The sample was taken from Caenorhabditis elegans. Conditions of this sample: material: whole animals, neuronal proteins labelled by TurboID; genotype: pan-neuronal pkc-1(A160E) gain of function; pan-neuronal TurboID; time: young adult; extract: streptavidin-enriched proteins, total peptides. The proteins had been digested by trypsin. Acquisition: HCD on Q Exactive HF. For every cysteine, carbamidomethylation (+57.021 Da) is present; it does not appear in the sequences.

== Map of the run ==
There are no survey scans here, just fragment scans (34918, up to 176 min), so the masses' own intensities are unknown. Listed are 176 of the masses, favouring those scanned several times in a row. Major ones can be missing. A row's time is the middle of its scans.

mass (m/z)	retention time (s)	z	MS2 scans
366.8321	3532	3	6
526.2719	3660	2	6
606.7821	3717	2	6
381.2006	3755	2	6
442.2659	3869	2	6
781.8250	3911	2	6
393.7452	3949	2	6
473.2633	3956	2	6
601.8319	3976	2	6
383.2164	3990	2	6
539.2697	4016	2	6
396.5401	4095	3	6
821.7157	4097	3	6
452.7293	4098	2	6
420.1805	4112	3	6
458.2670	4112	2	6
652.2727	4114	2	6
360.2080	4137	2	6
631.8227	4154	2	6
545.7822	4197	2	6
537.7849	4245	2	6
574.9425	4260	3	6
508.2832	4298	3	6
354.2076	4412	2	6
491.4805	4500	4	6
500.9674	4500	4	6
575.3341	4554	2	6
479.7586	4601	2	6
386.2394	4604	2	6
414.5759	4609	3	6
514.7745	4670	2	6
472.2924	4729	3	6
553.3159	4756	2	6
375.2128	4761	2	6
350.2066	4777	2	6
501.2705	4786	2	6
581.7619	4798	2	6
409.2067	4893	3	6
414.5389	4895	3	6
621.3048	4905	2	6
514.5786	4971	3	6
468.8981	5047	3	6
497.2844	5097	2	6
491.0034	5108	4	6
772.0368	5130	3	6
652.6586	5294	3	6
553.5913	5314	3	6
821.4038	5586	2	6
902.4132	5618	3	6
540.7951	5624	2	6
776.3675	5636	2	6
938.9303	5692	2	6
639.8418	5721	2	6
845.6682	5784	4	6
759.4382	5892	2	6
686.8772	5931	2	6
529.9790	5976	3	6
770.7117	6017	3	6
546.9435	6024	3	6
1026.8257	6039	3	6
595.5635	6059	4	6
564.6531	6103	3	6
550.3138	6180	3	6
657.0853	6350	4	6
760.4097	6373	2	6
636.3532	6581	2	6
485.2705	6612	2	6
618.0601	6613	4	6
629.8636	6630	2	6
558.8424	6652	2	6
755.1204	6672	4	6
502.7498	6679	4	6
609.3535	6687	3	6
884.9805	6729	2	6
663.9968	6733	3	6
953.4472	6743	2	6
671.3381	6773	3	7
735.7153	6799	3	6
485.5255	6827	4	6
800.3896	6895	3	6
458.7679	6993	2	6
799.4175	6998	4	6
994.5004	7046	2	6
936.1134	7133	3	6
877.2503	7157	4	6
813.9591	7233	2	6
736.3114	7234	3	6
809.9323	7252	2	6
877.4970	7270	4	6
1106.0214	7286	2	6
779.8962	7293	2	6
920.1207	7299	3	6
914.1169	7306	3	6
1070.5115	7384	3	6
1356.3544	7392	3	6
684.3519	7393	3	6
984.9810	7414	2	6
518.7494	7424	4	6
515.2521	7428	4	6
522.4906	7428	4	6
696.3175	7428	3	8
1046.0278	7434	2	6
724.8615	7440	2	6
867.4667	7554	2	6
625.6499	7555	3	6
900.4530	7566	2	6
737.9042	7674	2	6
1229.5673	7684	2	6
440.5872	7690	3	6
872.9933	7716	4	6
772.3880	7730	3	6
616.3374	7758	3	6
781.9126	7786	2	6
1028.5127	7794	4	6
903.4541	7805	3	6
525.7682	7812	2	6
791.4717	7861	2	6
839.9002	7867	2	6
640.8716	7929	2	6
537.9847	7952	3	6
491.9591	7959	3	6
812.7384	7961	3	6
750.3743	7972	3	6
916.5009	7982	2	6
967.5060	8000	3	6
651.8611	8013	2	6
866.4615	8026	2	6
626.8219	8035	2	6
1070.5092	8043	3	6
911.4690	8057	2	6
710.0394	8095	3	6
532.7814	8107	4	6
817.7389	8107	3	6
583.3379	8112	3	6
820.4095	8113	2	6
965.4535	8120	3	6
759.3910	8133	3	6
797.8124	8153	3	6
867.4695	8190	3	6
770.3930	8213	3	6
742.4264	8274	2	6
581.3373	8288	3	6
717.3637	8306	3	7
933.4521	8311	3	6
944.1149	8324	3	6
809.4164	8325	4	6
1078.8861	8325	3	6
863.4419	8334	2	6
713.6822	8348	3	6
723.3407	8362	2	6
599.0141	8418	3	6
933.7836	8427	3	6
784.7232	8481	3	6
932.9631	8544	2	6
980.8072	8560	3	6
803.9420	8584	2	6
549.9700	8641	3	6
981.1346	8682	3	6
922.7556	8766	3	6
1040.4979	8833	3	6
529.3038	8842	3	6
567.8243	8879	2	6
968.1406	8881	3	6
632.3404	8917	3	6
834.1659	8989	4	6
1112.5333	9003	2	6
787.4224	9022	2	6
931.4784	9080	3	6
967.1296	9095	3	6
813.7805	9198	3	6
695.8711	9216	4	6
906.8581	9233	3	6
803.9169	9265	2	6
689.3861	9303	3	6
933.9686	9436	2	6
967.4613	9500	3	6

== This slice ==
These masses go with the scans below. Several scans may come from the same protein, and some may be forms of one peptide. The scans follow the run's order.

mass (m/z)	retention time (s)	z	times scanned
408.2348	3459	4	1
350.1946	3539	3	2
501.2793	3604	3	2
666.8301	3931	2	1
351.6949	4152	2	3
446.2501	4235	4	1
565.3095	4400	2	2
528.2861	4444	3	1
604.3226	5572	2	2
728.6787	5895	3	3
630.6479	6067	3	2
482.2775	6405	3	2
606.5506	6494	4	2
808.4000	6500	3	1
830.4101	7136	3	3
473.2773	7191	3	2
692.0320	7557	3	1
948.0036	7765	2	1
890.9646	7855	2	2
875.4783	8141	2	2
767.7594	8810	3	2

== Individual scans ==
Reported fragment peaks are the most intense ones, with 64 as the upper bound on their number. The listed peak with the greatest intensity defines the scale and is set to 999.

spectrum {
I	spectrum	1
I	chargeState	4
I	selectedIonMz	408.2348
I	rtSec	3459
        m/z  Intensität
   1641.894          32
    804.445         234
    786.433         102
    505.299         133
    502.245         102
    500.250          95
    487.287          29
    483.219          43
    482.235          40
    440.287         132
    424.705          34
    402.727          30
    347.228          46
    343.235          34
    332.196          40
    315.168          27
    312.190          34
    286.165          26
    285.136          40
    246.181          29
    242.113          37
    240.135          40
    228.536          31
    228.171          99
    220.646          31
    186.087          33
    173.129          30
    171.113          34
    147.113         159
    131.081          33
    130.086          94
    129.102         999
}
Peak annotations:
* 147.113 = y1 +K
* 246.181 = y2 +V
* 347.228 = y3 +T
* 505.299 = y5 +GT
* 804.445 = y8 +PTT
* 402.727 = y8++
* 315.168 = b3 +KEG
* 500.250 = b5 +QG
* 129.102 = y1-H2O
* 130.086 = y1-NH3
* 228.171 = y2-H2O
* 487.287 = y5-H2O
* 786.433 = y8-H2O
* 240.135 = b2-H2O
* 482.235 = b5-H2O
* 483.219 = b5-NH3
* 242.113 = b5-NH3++
Possible identities: {"KEGQGVVKPTTGTTVK": "90%"}
Protein: peptidylprolyl isomerase (fkb-6, O45418)

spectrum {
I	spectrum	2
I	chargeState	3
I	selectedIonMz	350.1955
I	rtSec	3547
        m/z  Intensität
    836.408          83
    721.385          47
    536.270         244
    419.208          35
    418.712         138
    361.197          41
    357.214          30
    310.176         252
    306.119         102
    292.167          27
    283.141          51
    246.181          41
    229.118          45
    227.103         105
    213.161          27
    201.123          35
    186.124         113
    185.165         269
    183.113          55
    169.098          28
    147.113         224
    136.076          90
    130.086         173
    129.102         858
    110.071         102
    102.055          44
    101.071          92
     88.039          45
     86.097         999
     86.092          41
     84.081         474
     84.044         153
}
Peak annotations:
* 147.113 = y1 +K
* 310.176 = y2 +Y
* 536.270 = y4 +PE
* 721.385 = y6 +GK
* 361.197 = y6++
* 836.408 = y7 +D
* 418.712 = y7++
* 213.161 = b2 +VI
* 129.102 = y1-H2O
* 130.086 = y1-NH3
* 292.167 = y2-H2O
* 185.165 = a2
* 186.124 = int. GK
* 201.123 = int. ID-CO
* 227.103 = int. PE
* 229.118 = int. ID
* 84.044 = imm. E-H2O
* 84.081 = imm. K-NH3
* 86.097 = imm. L/I
* 88.039 = imm. D
* 102.055 = imm. E
* 136.076 = imm. Y
Possible identities: {"VIDGKPEYK": "99%"}
Protein: Mitochondrial 2-oxoglutarate/malate carrier protein (misc-1, P90992)

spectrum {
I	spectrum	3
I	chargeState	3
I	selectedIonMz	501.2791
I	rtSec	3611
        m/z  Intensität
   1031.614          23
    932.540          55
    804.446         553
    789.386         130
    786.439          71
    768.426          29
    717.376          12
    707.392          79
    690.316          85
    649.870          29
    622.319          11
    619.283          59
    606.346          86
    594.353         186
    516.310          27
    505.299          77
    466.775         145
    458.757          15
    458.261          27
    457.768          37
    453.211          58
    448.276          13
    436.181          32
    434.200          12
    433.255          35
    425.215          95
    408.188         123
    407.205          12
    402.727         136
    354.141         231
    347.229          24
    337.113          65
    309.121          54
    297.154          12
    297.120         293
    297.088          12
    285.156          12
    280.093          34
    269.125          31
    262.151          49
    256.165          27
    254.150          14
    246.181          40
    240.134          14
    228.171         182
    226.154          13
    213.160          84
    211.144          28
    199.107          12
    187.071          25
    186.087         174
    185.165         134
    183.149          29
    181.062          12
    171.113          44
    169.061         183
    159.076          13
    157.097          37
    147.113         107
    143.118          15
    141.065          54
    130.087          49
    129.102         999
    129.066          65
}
Against scan 1, this peptide measures about 128.09 Da lighter. Recurring here: that scan's y1, y2, y3, y5, y8 and y8++. Moved by the same mass: scan 1's b3 to 187.071 (b2 here).
Peak annotations:
* 147.113 = y1 +K
* 246.181 = y2 +V
* 347.229 = y3 +T
* 448.276 = y4 +T
* 505.299 = y5 +G
* 606.346 = y6 +T
* 707.392 = y7 +T
* 804.446 = y8 +P
* 402.727 = y8++
* 932.540 = y9 +K
* 466.775 = y9++
* 1031.614 = y10 +V
* 516.310 = y10++
* 594.353 = y12++ +GV
* 187.071 = b2 +EG
* 129.102 = y1-H2O
* 130.087 = y1-NH3
* 228.171 = y2-H2O
* 786.439 = y8-H2O
* 457.768 = y9-H2O++
* 458.261 = y9-NH3++
* 649.870 = y13-NH3++
* 169.061 = b2-H2O
* 297.120 = b3-H2O
* 354.141 = b4-H2O
* 453.211 = b5-H2O
* 159.076 = a2
* 157.097 = int. GV
* 171.113 = int. PT-CO
* 186.087 = int. GQ
* 199.107 = int. PT
* 226.154 = int. KP
* 256.165 = int. GVV
* 285.156 = int. QGV
Possible identities: {"EGQGVVKPTTGTTVK": "99%"}
Protein: peptidylprolyl isomerase (fkb-6, O45418)

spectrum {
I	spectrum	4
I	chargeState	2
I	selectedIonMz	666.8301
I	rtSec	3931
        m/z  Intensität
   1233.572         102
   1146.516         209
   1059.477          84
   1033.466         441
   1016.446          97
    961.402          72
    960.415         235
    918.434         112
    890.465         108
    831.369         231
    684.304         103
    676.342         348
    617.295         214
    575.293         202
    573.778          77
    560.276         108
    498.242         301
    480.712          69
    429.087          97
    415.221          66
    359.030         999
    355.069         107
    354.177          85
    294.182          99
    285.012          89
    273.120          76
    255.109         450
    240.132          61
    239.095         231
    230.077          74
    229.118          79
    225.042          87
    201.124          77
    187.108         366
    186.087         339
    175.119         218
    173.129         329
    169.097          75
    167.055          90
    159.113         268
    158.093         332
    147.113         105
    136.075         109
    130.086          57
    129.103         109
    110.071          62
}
Peak annotations:
* 147.113 = y1 +K
* 294.182 = y2 +F
* 575.293 = y5 +GSH
* 676.342 = y6 +T
* 918.434 = y8 +NQ
* 1033.466 = y9 +D
* 573.778 = y10++ +I
* 1233.572 = y11 +S
* 617.295 = y11++
* 187.108 = b2 +VS
* 415.221 = b4 +ID
* 129.103 = y1-H2O
* 130.086 = y1-NH3
* 1016.446 = y9-NH3
* 169.097 = b2-H2O
* 159.113 = a2
* 110.071 = imm. H
Possible identities: {"VSIDNQTGSHFK": "99%"}
Protein: Up-regulated in Daf-2 domain-containing protein (pud-1.2, G5EET8)
Further peaks fit a co-eluting peptide: NASVEFADAHDR/2 at m/z 666.30, with y1 175.119, b2 186.087, b3 273.120, y4 498.242, y6 684.304, y7 831.369, y8 960.415, y10 1146.516

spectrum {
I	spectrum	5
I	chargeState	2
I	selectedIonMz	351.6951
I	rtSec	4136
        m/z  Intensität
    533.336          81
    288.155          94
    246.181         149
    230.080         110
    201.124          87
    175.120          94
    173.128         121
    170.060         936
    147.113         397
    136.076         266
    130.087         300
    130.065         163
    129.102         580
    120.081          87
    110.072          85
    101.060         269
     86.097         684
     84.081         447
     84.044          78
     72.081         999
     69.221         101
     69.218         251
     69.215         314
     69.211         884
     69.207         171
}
Peak annotations: none
Possible identities: not identified

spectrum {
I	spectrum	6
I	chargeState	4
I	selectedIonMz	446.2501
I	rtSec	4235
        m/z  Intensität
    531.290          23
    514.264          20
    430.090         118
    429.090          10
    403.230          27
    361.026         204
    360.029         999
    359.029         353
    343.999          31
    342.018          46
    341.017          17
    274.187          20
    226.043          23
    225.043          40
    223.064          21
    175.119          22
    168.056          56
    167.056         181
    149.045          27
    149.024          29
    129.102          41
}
Peak annotations:
* 175.119 = y1 +R
* 274.187 = y2 +V
* 403.230 = y3 +E
* 531.290 = y4 +Q
* 514.264 = y4-NH3
Possible identities: {"AKEILEKEPNVQEVR": "90%"}
Protein: Serine/threonine-protein phosphatase 2A catalytic subunit (let-92, G5EGK8)

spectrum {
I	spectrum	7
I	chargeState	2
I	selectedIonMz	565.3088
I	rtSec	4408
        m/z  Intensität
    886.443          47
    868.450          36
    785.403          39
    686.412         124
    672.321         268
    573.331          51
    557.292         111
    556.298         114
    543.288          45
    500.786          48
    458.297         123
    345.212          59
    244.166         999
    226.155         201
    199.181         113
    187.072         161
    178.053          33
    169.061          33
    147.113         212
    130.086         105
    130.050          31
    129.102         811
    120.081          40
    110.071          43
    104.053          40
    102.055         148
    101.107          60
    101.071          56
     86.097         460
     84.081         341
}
Peak annotations:
* 147.113 = y1 +K
* 244.166 = y2 +P
* 345.212 = y3 +T
* 458.297 = y4 +I
* 573.331 = y5 +D
* 686.412 = y6 +I
* 500.786 = y9++ +GEK
* 130.050 = b1 +[Acetyl]-S
* 187.072 = b2 +G
* 557.292 = b5 +EKI
* 672.321 = b6 +D
* 785.403 = b7 +I
* 886.443 = b8 +T
* 129.102 = y1-H2O
* 130.086 = y1-NH3
* 226.155 = y2-H2O
* 169.061 = b2-H2O
* 868.450 = b8-H2O
* 102.055 = a1
* 556.298 = prec-H2O++
* 84.081 = imm. K-NH3
* 86.097 = imm. L/I
* 101.107 = imm. K
Possible identities: {"[Acetyl]-SGEKIDITPK": "99%"}
Protein: peptidylprolyl isomerase (fkb-6, O45418)

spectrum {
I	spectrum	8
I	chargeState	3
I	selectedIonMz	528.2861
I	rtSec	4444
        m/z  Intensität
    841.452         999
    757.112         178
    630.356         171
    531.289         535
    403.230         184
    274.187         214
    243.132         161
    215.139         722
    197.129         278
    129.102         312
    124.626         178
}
Against scan 6, this peptide measures about 199.13 Da lighter. Shared peaks include that scan's y2, y3 and y4.
Peak annotations:
* 274.187 = y2 +VR
* 403.230 = y3 +E
* 531.289 = y4 +Q
* 630.356 = y5 +V
* 841.452 = y7 +PN
* 243.132 = b2 +EI
* 215.139 = a2
Possible identities: {"EILEKEPNVQEVR": "99%"}
Protein: Serine/threonine-protein phosphatase 2A catalytic subunit (let-92, G5EGK8)

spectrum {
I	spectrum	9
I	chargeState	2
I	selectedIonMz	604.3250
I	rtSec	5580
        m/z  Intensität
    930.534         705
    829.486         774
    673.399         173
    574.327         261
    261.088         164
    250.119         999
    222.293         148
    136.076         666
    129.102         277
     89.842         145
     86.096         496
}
Peak annotations:
* 574.327 = y5
* 673.399 = y6 +V
* 829.486 = y8 +GV
* 930.534 = y9 +T
* 261.088 = b2-NH3
* 250.119 = a2
* 86.096 = imm. L/I
* 136.076 = imm. Y
Possible identities: {"NYTGVVNALTR": "90%"}
Protein: Mitochondrial 2-oxoglutarate/malate carrier protein (misc-1, P90992)

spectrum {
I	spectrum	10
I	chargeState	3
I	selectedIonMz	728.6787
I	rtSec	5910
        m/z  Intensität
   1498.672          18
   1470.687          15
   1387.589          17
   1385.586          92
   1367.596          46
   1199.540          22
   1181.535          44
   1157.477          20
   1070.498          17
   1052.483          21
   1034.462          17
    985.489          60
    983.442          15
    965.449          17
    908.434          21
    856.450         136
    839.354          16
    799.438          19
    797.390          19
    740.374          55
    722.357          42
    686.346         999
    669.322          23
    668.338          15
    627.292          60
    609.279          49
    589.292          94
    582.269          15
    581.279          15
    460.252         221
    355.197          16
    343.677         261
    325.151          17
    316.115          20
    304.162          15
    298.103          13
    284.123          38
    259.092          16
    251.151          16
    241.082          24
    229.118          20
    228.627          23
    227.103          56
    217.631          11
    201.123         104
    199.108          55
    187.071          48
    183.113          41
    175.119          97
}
Peak annotations:
* 175.119 = y1 +R
* 304.162 = y2 +E
* 460.252 = y4 +GV
* 589.292 = y5 +E
* 686.346 = y6 +P
* 343.677 = y6++
* 799.438 = y7 +L
* 856.450 = y8 +G
* 985.489 = y9 +E
* 229.118 = b2 +EV
* 627.292 = b5 +NFH
* 740.374 = b6 +I
* 797.390 = b7 +G
* 983.442 = b9 +EG
* 1070.498 = b10 +S
* 1199.540 = b11 +E
* 1385.586 = b13 +EG
* 1498.672 = b14 +L
* 668.338 = y6-H2O
* 669.322 = y6-NH3
* 325.151 = b3-H2O
* 609.279 = b5-H2O
* 722.357 = b6-H2O
* 908.434 = b8-H2O
* 965.449 = b9-H2O
* 1052.483 = b10-H2O
* 1181.535 = b11-H2O
* 1367.596 = b13-H2O
* 201.123 = a2
* 1470.687 = a14
* 187.071 = int. GE
* 199.108 = int. PE-CO
* 227.103 = int. PE
* 241.082 = int. EE-H2O
* 251.151 = int. HI
* 259.092 = int. EE
* 284.123 = int. PEG
* 298.103 = int. EEG-H2O
* 316.115 = int. EEG
Possible identities: {"EVNFHIGEGSEEGLPEGVER": "99%"}
Protein: peptidylprolyl isomerase (fkb-6, O45418)

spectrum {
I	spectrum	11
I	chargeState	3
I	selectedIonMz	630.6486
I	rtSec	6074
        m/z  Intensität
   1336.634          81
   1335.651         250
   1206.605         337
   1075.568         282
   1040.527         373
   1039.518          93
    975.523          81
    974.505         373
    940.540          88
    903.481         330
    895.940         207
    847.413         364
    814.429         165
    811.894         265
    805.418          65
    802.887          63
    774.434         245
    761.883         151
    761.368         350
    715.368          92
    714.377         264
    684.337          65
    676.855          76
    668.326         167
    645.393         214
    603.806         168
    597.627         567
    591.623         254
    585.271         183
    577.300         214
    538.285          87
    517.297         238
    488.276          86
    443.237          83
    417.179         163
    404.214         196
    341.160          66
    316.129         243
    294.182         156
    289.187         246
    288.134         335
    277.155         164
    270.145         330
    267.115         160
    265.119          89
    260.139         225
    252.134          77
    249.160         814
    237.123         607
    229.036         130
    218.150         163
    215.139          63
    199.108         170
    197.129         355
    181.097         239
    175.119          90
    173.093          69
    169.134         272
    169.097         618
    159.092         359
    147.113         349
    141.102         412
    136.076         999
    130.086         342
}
Peak annotations:
* 147.113 = y1 +K
* 218.150 = y2 +A
* 289.187 = y3 +A
* 404.214 = y4 +D
* 517.297 = y5 +L
* 645.393 = y6 +K
* 774.434 = y7 +E
* 903.481 = y8 +E
* 974.505 = y9 +A
* 1075.568 = y10 +T
* 538.285 = y10++
* 1206.605 = y11 +M
* 603.806 = y11++
* 1335.651 = y12 +E
* 668.326 = y12++
* 761.368 = y13++ +W
* 811.894 = y14++ +T
* 847.413 = y15++ +A
* 895.940 = y16++ +P
* 597.627 = y16+++
* 197.129 = b2 +VP
* 684.337 = b6
* 130.086 = y1-NH3
* 443.237 = y8-H2O++
* 802.887 = y14-H2O++
* 169.134 = a2
* 141.102 = int. PA-CO
* 169.097 = int. PA
* 173.093 = int. AT
* 252.134 = int. PAT-H2O
* 260.139 = int. TW-CO
* 270.145 = int. PAT
* 288.134 = int. TW
* 316.129 = int. WE
* 417.179 = int. TWE
* 585.271 = int. PATWE
* 159.092 = imm. W
Possible identities: {"VPATWEMTAEEKLDAAK": "99%"}
Protein: peptidylprolyl isomerase (fkb-6, O45418)

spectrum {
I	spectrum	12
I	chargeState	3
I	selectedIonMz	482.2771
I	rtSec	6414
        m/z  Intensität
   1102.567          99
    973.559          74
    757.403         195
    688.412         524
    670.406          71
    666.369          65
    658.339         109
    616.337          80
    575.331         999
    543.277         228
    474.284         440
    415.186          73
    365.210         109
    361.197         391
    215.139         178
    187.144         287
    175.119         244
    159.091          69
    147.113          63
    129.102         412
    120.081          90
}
Peak annotations:
* 175.119 = y1 +R
* 361.197 = y2 +W
* 474.284 = y3 +L
* 575.331 = y4 +T
* 688.412 = y5 +L
* 973.559 = y8 +EGV
* 666.369 = y11++ +TKE
* 215.139 = b2 +IT
* 658.339 = b6
* 757.403 = b7 +V
* 670.406 = y5-H2O
* 543.277 = y9-NH3++
* 187.144 = a2
* 159.091 = imm. W
Possible identities: {"ITKEEGVLTLWR": "99%"}
Protein: Mitochondrial 2-oxoglutarate/malate carrier protein (misc-1, P90992)

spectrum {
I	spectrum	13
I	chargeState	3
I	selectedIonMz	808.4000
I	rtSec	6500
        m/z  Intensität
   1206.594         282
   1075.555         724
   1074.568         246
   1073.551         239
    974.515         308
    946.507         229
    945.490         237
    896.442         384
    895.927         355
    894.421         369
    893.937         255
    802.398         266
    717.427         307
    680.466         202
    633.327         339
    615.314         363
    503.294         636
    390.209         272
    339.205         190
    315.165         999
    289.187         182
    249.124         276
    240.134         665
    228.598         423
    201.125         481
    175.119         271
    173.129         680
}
Compared with scan 11, this peptide measures about 533.25 Da heavier. Recurring here: scan 11's y3, y9, y10, y11 and y16++.
Peak annotations:
* 289.187 = y3 +AAK
* 974.515 = y9
* 1075.555 = y10 +T
* 1206.594 = y11 +M
* 895.927 = y16++
* 633.327 = b5
* 201.125 = y2-NH3
* 615.314 = b5-H2O
* 249.124 = a2
* 802.398 = prec-H2O+++
Possible identities: {"EFEKVPATWEMTAEEKLDAAK": "90%"}
Protein: peptidylprolyl isomerase (fkb-6, O45418)

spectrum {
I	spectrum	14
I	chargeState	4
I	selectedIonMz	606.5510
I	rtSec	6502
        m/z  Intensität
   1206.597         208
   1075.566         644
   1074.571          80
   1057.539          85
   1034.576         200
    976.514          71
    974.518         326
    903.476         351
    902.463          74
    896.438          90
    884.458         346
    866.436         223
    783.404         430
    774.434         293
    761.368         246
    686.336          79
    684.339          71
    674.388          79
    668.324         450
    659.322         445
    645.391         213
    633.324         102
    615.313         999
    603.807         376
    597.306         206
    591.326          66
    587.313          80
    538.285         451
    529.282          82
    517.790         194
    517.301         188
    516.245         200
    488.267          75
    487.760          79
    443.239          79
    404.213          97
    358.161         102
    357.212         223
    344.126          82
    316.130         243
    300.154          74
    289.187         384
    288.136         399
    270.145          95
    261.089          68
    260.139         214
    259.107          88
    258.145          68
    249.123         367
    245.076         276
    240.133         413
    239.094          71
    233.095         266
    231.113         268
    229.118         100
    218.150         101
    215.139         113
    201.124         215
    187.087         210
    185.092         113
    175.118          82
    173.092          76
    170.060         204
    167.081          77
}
The same neutral mass as scan 13, in a different charge state and at about the same time. Recurring here: that scan's b5, y3, y9, y10 and y11.
Peak annotations:
* 218.150 = y2 +AK
* 289.187 = y3 +A
* 404.213 = y4 +D
* 517.301 = y5 +L
* 645.391 = y6 +K
* 774.434 = y7 +E
* 903.476 = y8 +E
* 974.518 = y9 +A
* 487.760 = y9++
* 1075.566 = y10 +T
* 538.285 = y10++
* 1206.597 = y11 +M
* 603.807 = y11++
* 668.324 = y12++ +E
* 761.368 = y13++ +W
* 633.324 = b5
* 902.463 = b8 +PAT
* 201.124 = y2-NH3
* 443.239 = y8-H2O++
* 1057.539 = y10-H2O
* 529.282 = y10-H2O++
* 659.322 = y12-H2O++
* 259.107 = b2-H2O
* 516.245 = b4-H2O
* 615.313 = b5-H2O
* 783.404 = b7-H2O
* 884.458 = b8-H2O
* 249.123 = a2
* 173.092 = int. AT
* 229.118 = int. LD
* 233.095 = int. MT
* 240.133 = int. EK-H2O
* 258.145 = int. EK
* 260.139 = int. TW-CO
* 261.089 = int. EM
* 270.145 = int. PAT
* 288.136 = int. TW
* 300.154 = int. LDA
* 316.130 = int. WE
* 357.212 = int. EKV
Possible identities: {"EFEKVPATWEMTAEEKLDAAK": "99%"}
Protein: peptidylprolyl isomerase (fkb-6, O45418)

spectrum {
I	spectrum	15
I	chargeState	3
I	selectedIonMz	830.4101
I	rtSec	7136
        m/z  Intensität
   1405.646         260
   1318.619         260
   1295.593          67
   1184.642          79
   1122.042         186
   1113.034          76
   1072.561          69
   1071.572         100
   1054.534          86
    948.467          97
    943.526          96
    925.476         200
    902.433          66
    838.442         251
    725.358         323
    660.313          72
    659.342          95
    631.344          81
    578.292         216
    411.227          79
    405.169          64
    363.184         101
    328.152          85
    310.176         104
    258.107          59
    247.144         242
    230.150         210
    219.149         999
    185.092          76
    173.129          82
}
Peak annotations:
* 310.176 = y2 +KY
* 411.227 = y3 +T
* 659.342 = y5 +TF
* 948.467 = y8 +STT
* 1318.619 = y12
* 1405.646 = y13 +S
* 1122.042 = y20++
* 247.144 = b2 +VF
* 1113.034 = y20-H2O++
* 219.149 = a2
* 185.092 = int. SP
* 230.150 = int. TK
* 328.152 = int. PTE
* 578.292 = int. PTEIH
* 725.358 = int. PTEIHF
Possible identities: {"VFPTEIHFISPSGESTTTFTKY": "90%"}
Protein: Up-regulated in Daf-2 domain-containing protein (pud-1.2, G5EET8)

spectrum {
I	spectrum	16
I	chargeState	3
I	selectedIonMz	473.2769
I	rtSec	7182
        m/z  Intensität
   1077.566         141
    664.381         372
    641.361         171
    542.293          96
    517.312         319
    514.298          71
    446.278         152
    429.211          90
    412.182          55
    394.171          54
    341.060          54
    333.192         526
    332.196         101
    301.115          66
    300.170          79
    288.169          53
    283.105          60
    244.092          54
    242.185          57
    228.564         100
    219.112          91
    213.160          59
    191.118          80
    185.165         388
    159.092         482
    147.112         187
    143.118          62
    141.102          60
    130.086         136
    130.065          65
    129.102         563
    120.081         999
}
Peak annotations:
* 147.112 = y1 +K
* 333.192 = y2 +W
* 446.278 = y3 +L
* 517.312 = y4 +A
* 664.381 = y5 +F
* 1077.566 = y9
* 213.160 = b2 +VI
* 641.361 = b6
* 129.102 = y1-H2O
* 130.086 = y1-NH3
* 185.165 = a2
* 191.118 = int. FA-CO
* 219.112 = int. FA
* 242.185 = int. IK
* 244.092 = int. NE
* 283.105 = int. NEG-H2O
* 300.170 = int. LW
* 301.115 = int. NEG
* 332.196 = int. IFA
* 429.211 = int. KNEG
* 120.081 = imm. F
* 159.092 = imm. W
Possible identities: {"VIKNEGIFALWK": "99%"}
Protein: Mitochondrial 2-oxoglutarate/malate carrier protein (misc-1, P90992)

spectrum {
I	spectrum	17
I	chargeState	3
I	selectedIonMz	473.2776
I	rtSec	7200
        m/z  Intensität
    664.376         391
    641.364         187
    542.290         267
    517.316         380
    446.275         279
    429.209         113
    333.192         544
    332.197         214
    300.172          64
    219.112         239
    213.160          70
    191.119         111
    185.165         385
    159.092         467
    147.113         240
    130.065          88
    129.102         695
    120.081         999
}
Same precursor as scan 16 and at about the same time. The peaks in common include that scan's b2, b6, y1, y2, y3, y4 and y5.
Peak annotations:
* 147.113 = y1 +K
* 333.192 = y2 +W
* 446.275 = y3 +L
* 517.316 = y4 +A
* 664.376 = y5 +F
* 213.160 = b2 +VI
* 641.364 = b6
* 129.102 = y1-H2O
* 185.165 = a2
* 191.119 = int. FA-CO
* 219.112 = int. FA
* 300.172 = int. LW
* 332.197 = int. IFA
* 429.209 = int. KNEG
* 120.081 = imm. F
* 159.092 = imm. W
Possible identities: {"VIKNEGIFALWK": "99%"}
Protein: Mitochondrial 2-oxoglutarate/malate carrier protein (misc-1, P90992)

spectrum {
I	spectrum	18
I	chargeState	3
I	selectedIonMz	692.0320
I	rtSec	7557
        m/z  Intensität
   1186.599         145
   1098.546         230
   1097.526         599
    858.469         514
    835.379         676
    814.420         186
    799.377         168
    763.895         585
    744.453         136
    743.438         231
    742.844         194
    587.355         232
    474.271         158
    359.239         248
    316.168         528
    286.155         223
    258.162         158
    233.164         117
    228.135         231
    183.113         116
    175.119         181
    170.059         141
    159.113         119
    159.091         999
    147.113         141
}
Peak annotations:
* 175.119 = y1 +R
* 359.239 = y3 +AI
* 474.271 = y4 +D
* 587.355 = y5 +L
* 743.438 = y7 +GV
* 858.469 = y8 +D
* 1186.599 = y11 +DNV
* 763.895 = y14++ +PDK
* 814.420 = y15++ +T
* 316.168 = b3-H2O
* 159.113 = a2
Possible identities: {"VSFLTPDKDNVDGVLDAIR": "99%"}
Protein: Pre-rRNA-processing protein TSR1 homolog (tag-151, Q19329)

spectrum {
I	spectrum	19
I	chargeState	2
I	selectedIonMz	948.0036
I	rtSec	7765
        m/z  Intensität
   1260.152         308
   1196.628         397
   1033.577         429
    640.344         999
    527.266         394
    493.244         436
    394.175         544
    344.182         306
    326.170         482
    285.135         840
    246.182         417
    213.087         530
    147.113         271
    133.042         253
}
Peak annotations:
* 147.113 = y1 +K
* 394.175 = y3 +CS
* 493.244 = y4 +V
* 1033.577 = y9
* 1196.628 = y10 +Y
* 344.182 = b3 +ETI
* 213.087 = b2-H2O
* 326.170 = b3-H2O
* 133.042 = imm. C(cam)
Possible identities: {"ETILNGAYLNLSLVCSK": "90%"}
Protein: peptidylprolyl isomerase (fkb-6, O45418)

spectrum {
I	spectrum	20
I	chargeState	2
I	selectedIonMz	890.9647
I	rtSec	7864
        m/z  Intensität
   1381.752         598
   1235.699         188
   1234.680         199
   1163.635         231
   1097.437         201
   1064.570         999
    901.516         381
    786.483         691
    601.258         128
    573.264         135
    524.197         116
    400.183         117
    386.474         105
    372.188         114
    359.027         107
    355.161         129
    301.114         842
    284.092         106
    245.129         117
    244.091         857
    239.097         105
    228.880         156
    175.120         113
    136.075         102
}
Peak annotations:
* 175.120 = y1 +R
* 786.483 = y8
* 901.516 = y9 +N[Deamidated]
* 1064.570 = y10 +Y
* 1163.635 = y11 +V
* 1234.680 = y12 +A
* 1381.752 = y13 +F
* 244.091 = b2 +NE
* 301.114 = b3 +G
* 400.183 = b4 +V
* 284.092 = b3-NH3
* 601.258 = b6-NH3
* 372.188 = a4
* 136.075 = imm. Y
Possible identities: {"NEGVFAVYN[Deamidated]GLSAGLLR": "99%"}
Protein: Mitochondrial 2-oxoglutarate/malate carrier protein (misc-1, P90992)

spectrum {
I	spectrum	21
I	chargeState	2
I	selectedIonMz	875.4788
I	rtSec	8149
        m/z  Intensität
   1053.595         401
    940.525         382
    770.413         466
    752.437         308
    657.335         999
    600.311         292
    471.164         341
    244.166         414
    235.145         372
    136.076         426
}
Peak annotations:
* 244.166 = y2 +PK
* 600.311 = y6
* 657.335 = y7 +G
* 770.413 = y8 +L
* 940.525 = y10 +AV
* 1053.595 = y11 +L
* 235.145 = a2
* 136.076 = imm. Y
Possible identities: {"YVSAYLLAVLGGNANPK": "90%"}
Protein: Large ribosomal subunit protein P2 (rplp-2.2, Q9U1X9)

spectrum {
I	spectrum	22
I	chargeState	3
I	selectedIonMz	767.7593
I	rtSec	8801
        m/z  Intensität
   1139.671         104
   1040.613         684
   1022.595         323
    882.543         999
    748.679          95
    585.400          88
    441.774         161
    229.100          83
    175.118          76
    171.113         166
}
Peak annotations:
* 175.118 = y1 +R
* 585.400 = y5
* 882.543 = y8 +PAE
* 441.774 = y8++
* 1040.613 = y10 +GT
* 1139.671 = y11 +V
* 171.113 = b2 +AV
* 1022.595 = y10-H2O
Possible identities: {"AVLGMTAGGIGSFVGTPAEIALIR": "90%"}
Protein: Mitochondrial 2-oxoglutarate/malate carrier protein (misc-1, P90992)

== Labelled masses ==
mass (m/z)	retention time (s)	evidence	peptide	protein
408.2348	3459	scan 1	KEGQGVVKPTTGTTVK	fkb-6
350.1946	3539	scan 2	VIDGKPEYK	misc-1
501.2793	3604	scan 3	EGQGVVKPTTGTTVK	fkb-6
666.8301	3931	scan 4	VSIDNQTGSHFK	pud-1.2
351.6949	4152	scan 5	unlabelled	-
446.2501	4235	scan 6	AKEILEKEPNVQEVR	let-92
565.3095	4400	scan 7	[Acetyl]-SGEKIDITPK	fkb-6
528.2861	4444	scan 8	EILEKEPNVQEVR	let-92
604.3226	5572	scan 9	NYTGVVNALTR	misc-1
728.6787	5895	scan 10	EVNFHIGEGSEEGLPEGVER	fkb-6
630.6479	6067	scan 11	VPATWEMTAEEKLDAAK	fkb-6
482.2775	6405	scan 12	ITKEEGVLTLWR	misc-1
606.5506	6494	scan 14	EFEKVPATWEMTAEEKLDAAK	fkb-6
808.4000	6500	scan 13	EFEKVPATWEMTAEEKLDAAK	fkb-6
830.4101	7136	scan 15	VFPTEIHFISPSGESTTTFTKY	pud-1.2
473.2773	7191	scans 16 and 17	VIKNEGIFALWK	misc-1
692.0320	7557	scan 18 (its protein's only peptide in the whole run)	VSFLTPDKDNVDGVLDAIR	tag-151 (rests on one peptide)
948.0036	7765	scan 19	ETILNGAYLNLSLVCSK	fkb-6
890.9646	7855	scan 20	NEGVFAVYN[Deamidated]GLSAGLLR	misc-1
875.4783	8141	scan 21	YVSAYLLAVLGGNANPK	rplp-2.2
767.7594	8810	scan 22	AVLGMTAGGIGSFVGTPAEIALIR	misc-1

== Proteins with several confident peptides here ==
- Scans 1, 3, 7, 10, 11, 13, 14 and 19: 7 peptides of peptidylprolyl isomerase (fkb-6, O45418). These scans cover residues 2-11, 22-37, 170-189, 235-255 and 299-315 of its 431 residues.
- Scans 2, 9, 12, 16, 17, 20 and 22: 6 peptides of Mitochondrial 2-oxoglutarate/malate carrier protein (misc-1, P90992). These scans cover residues 61-77, 109-132, 146-168, 238-246 and 255-266 of its 306 residues.
- Scans 4 and 15: 2 peptides of Up-regulated in Daf-2 domain-containing protein (pud-1.2, G5EET8). These scans cover residues 17-28 and 130-151 of its 151 residues.
- Scans 6 and 8: 2 peptides of Serine/threonine-protein phosphatase 2A catalytic subunit (let-92, G5EGK8). These scans cover residues 44-58 of its 318 residues.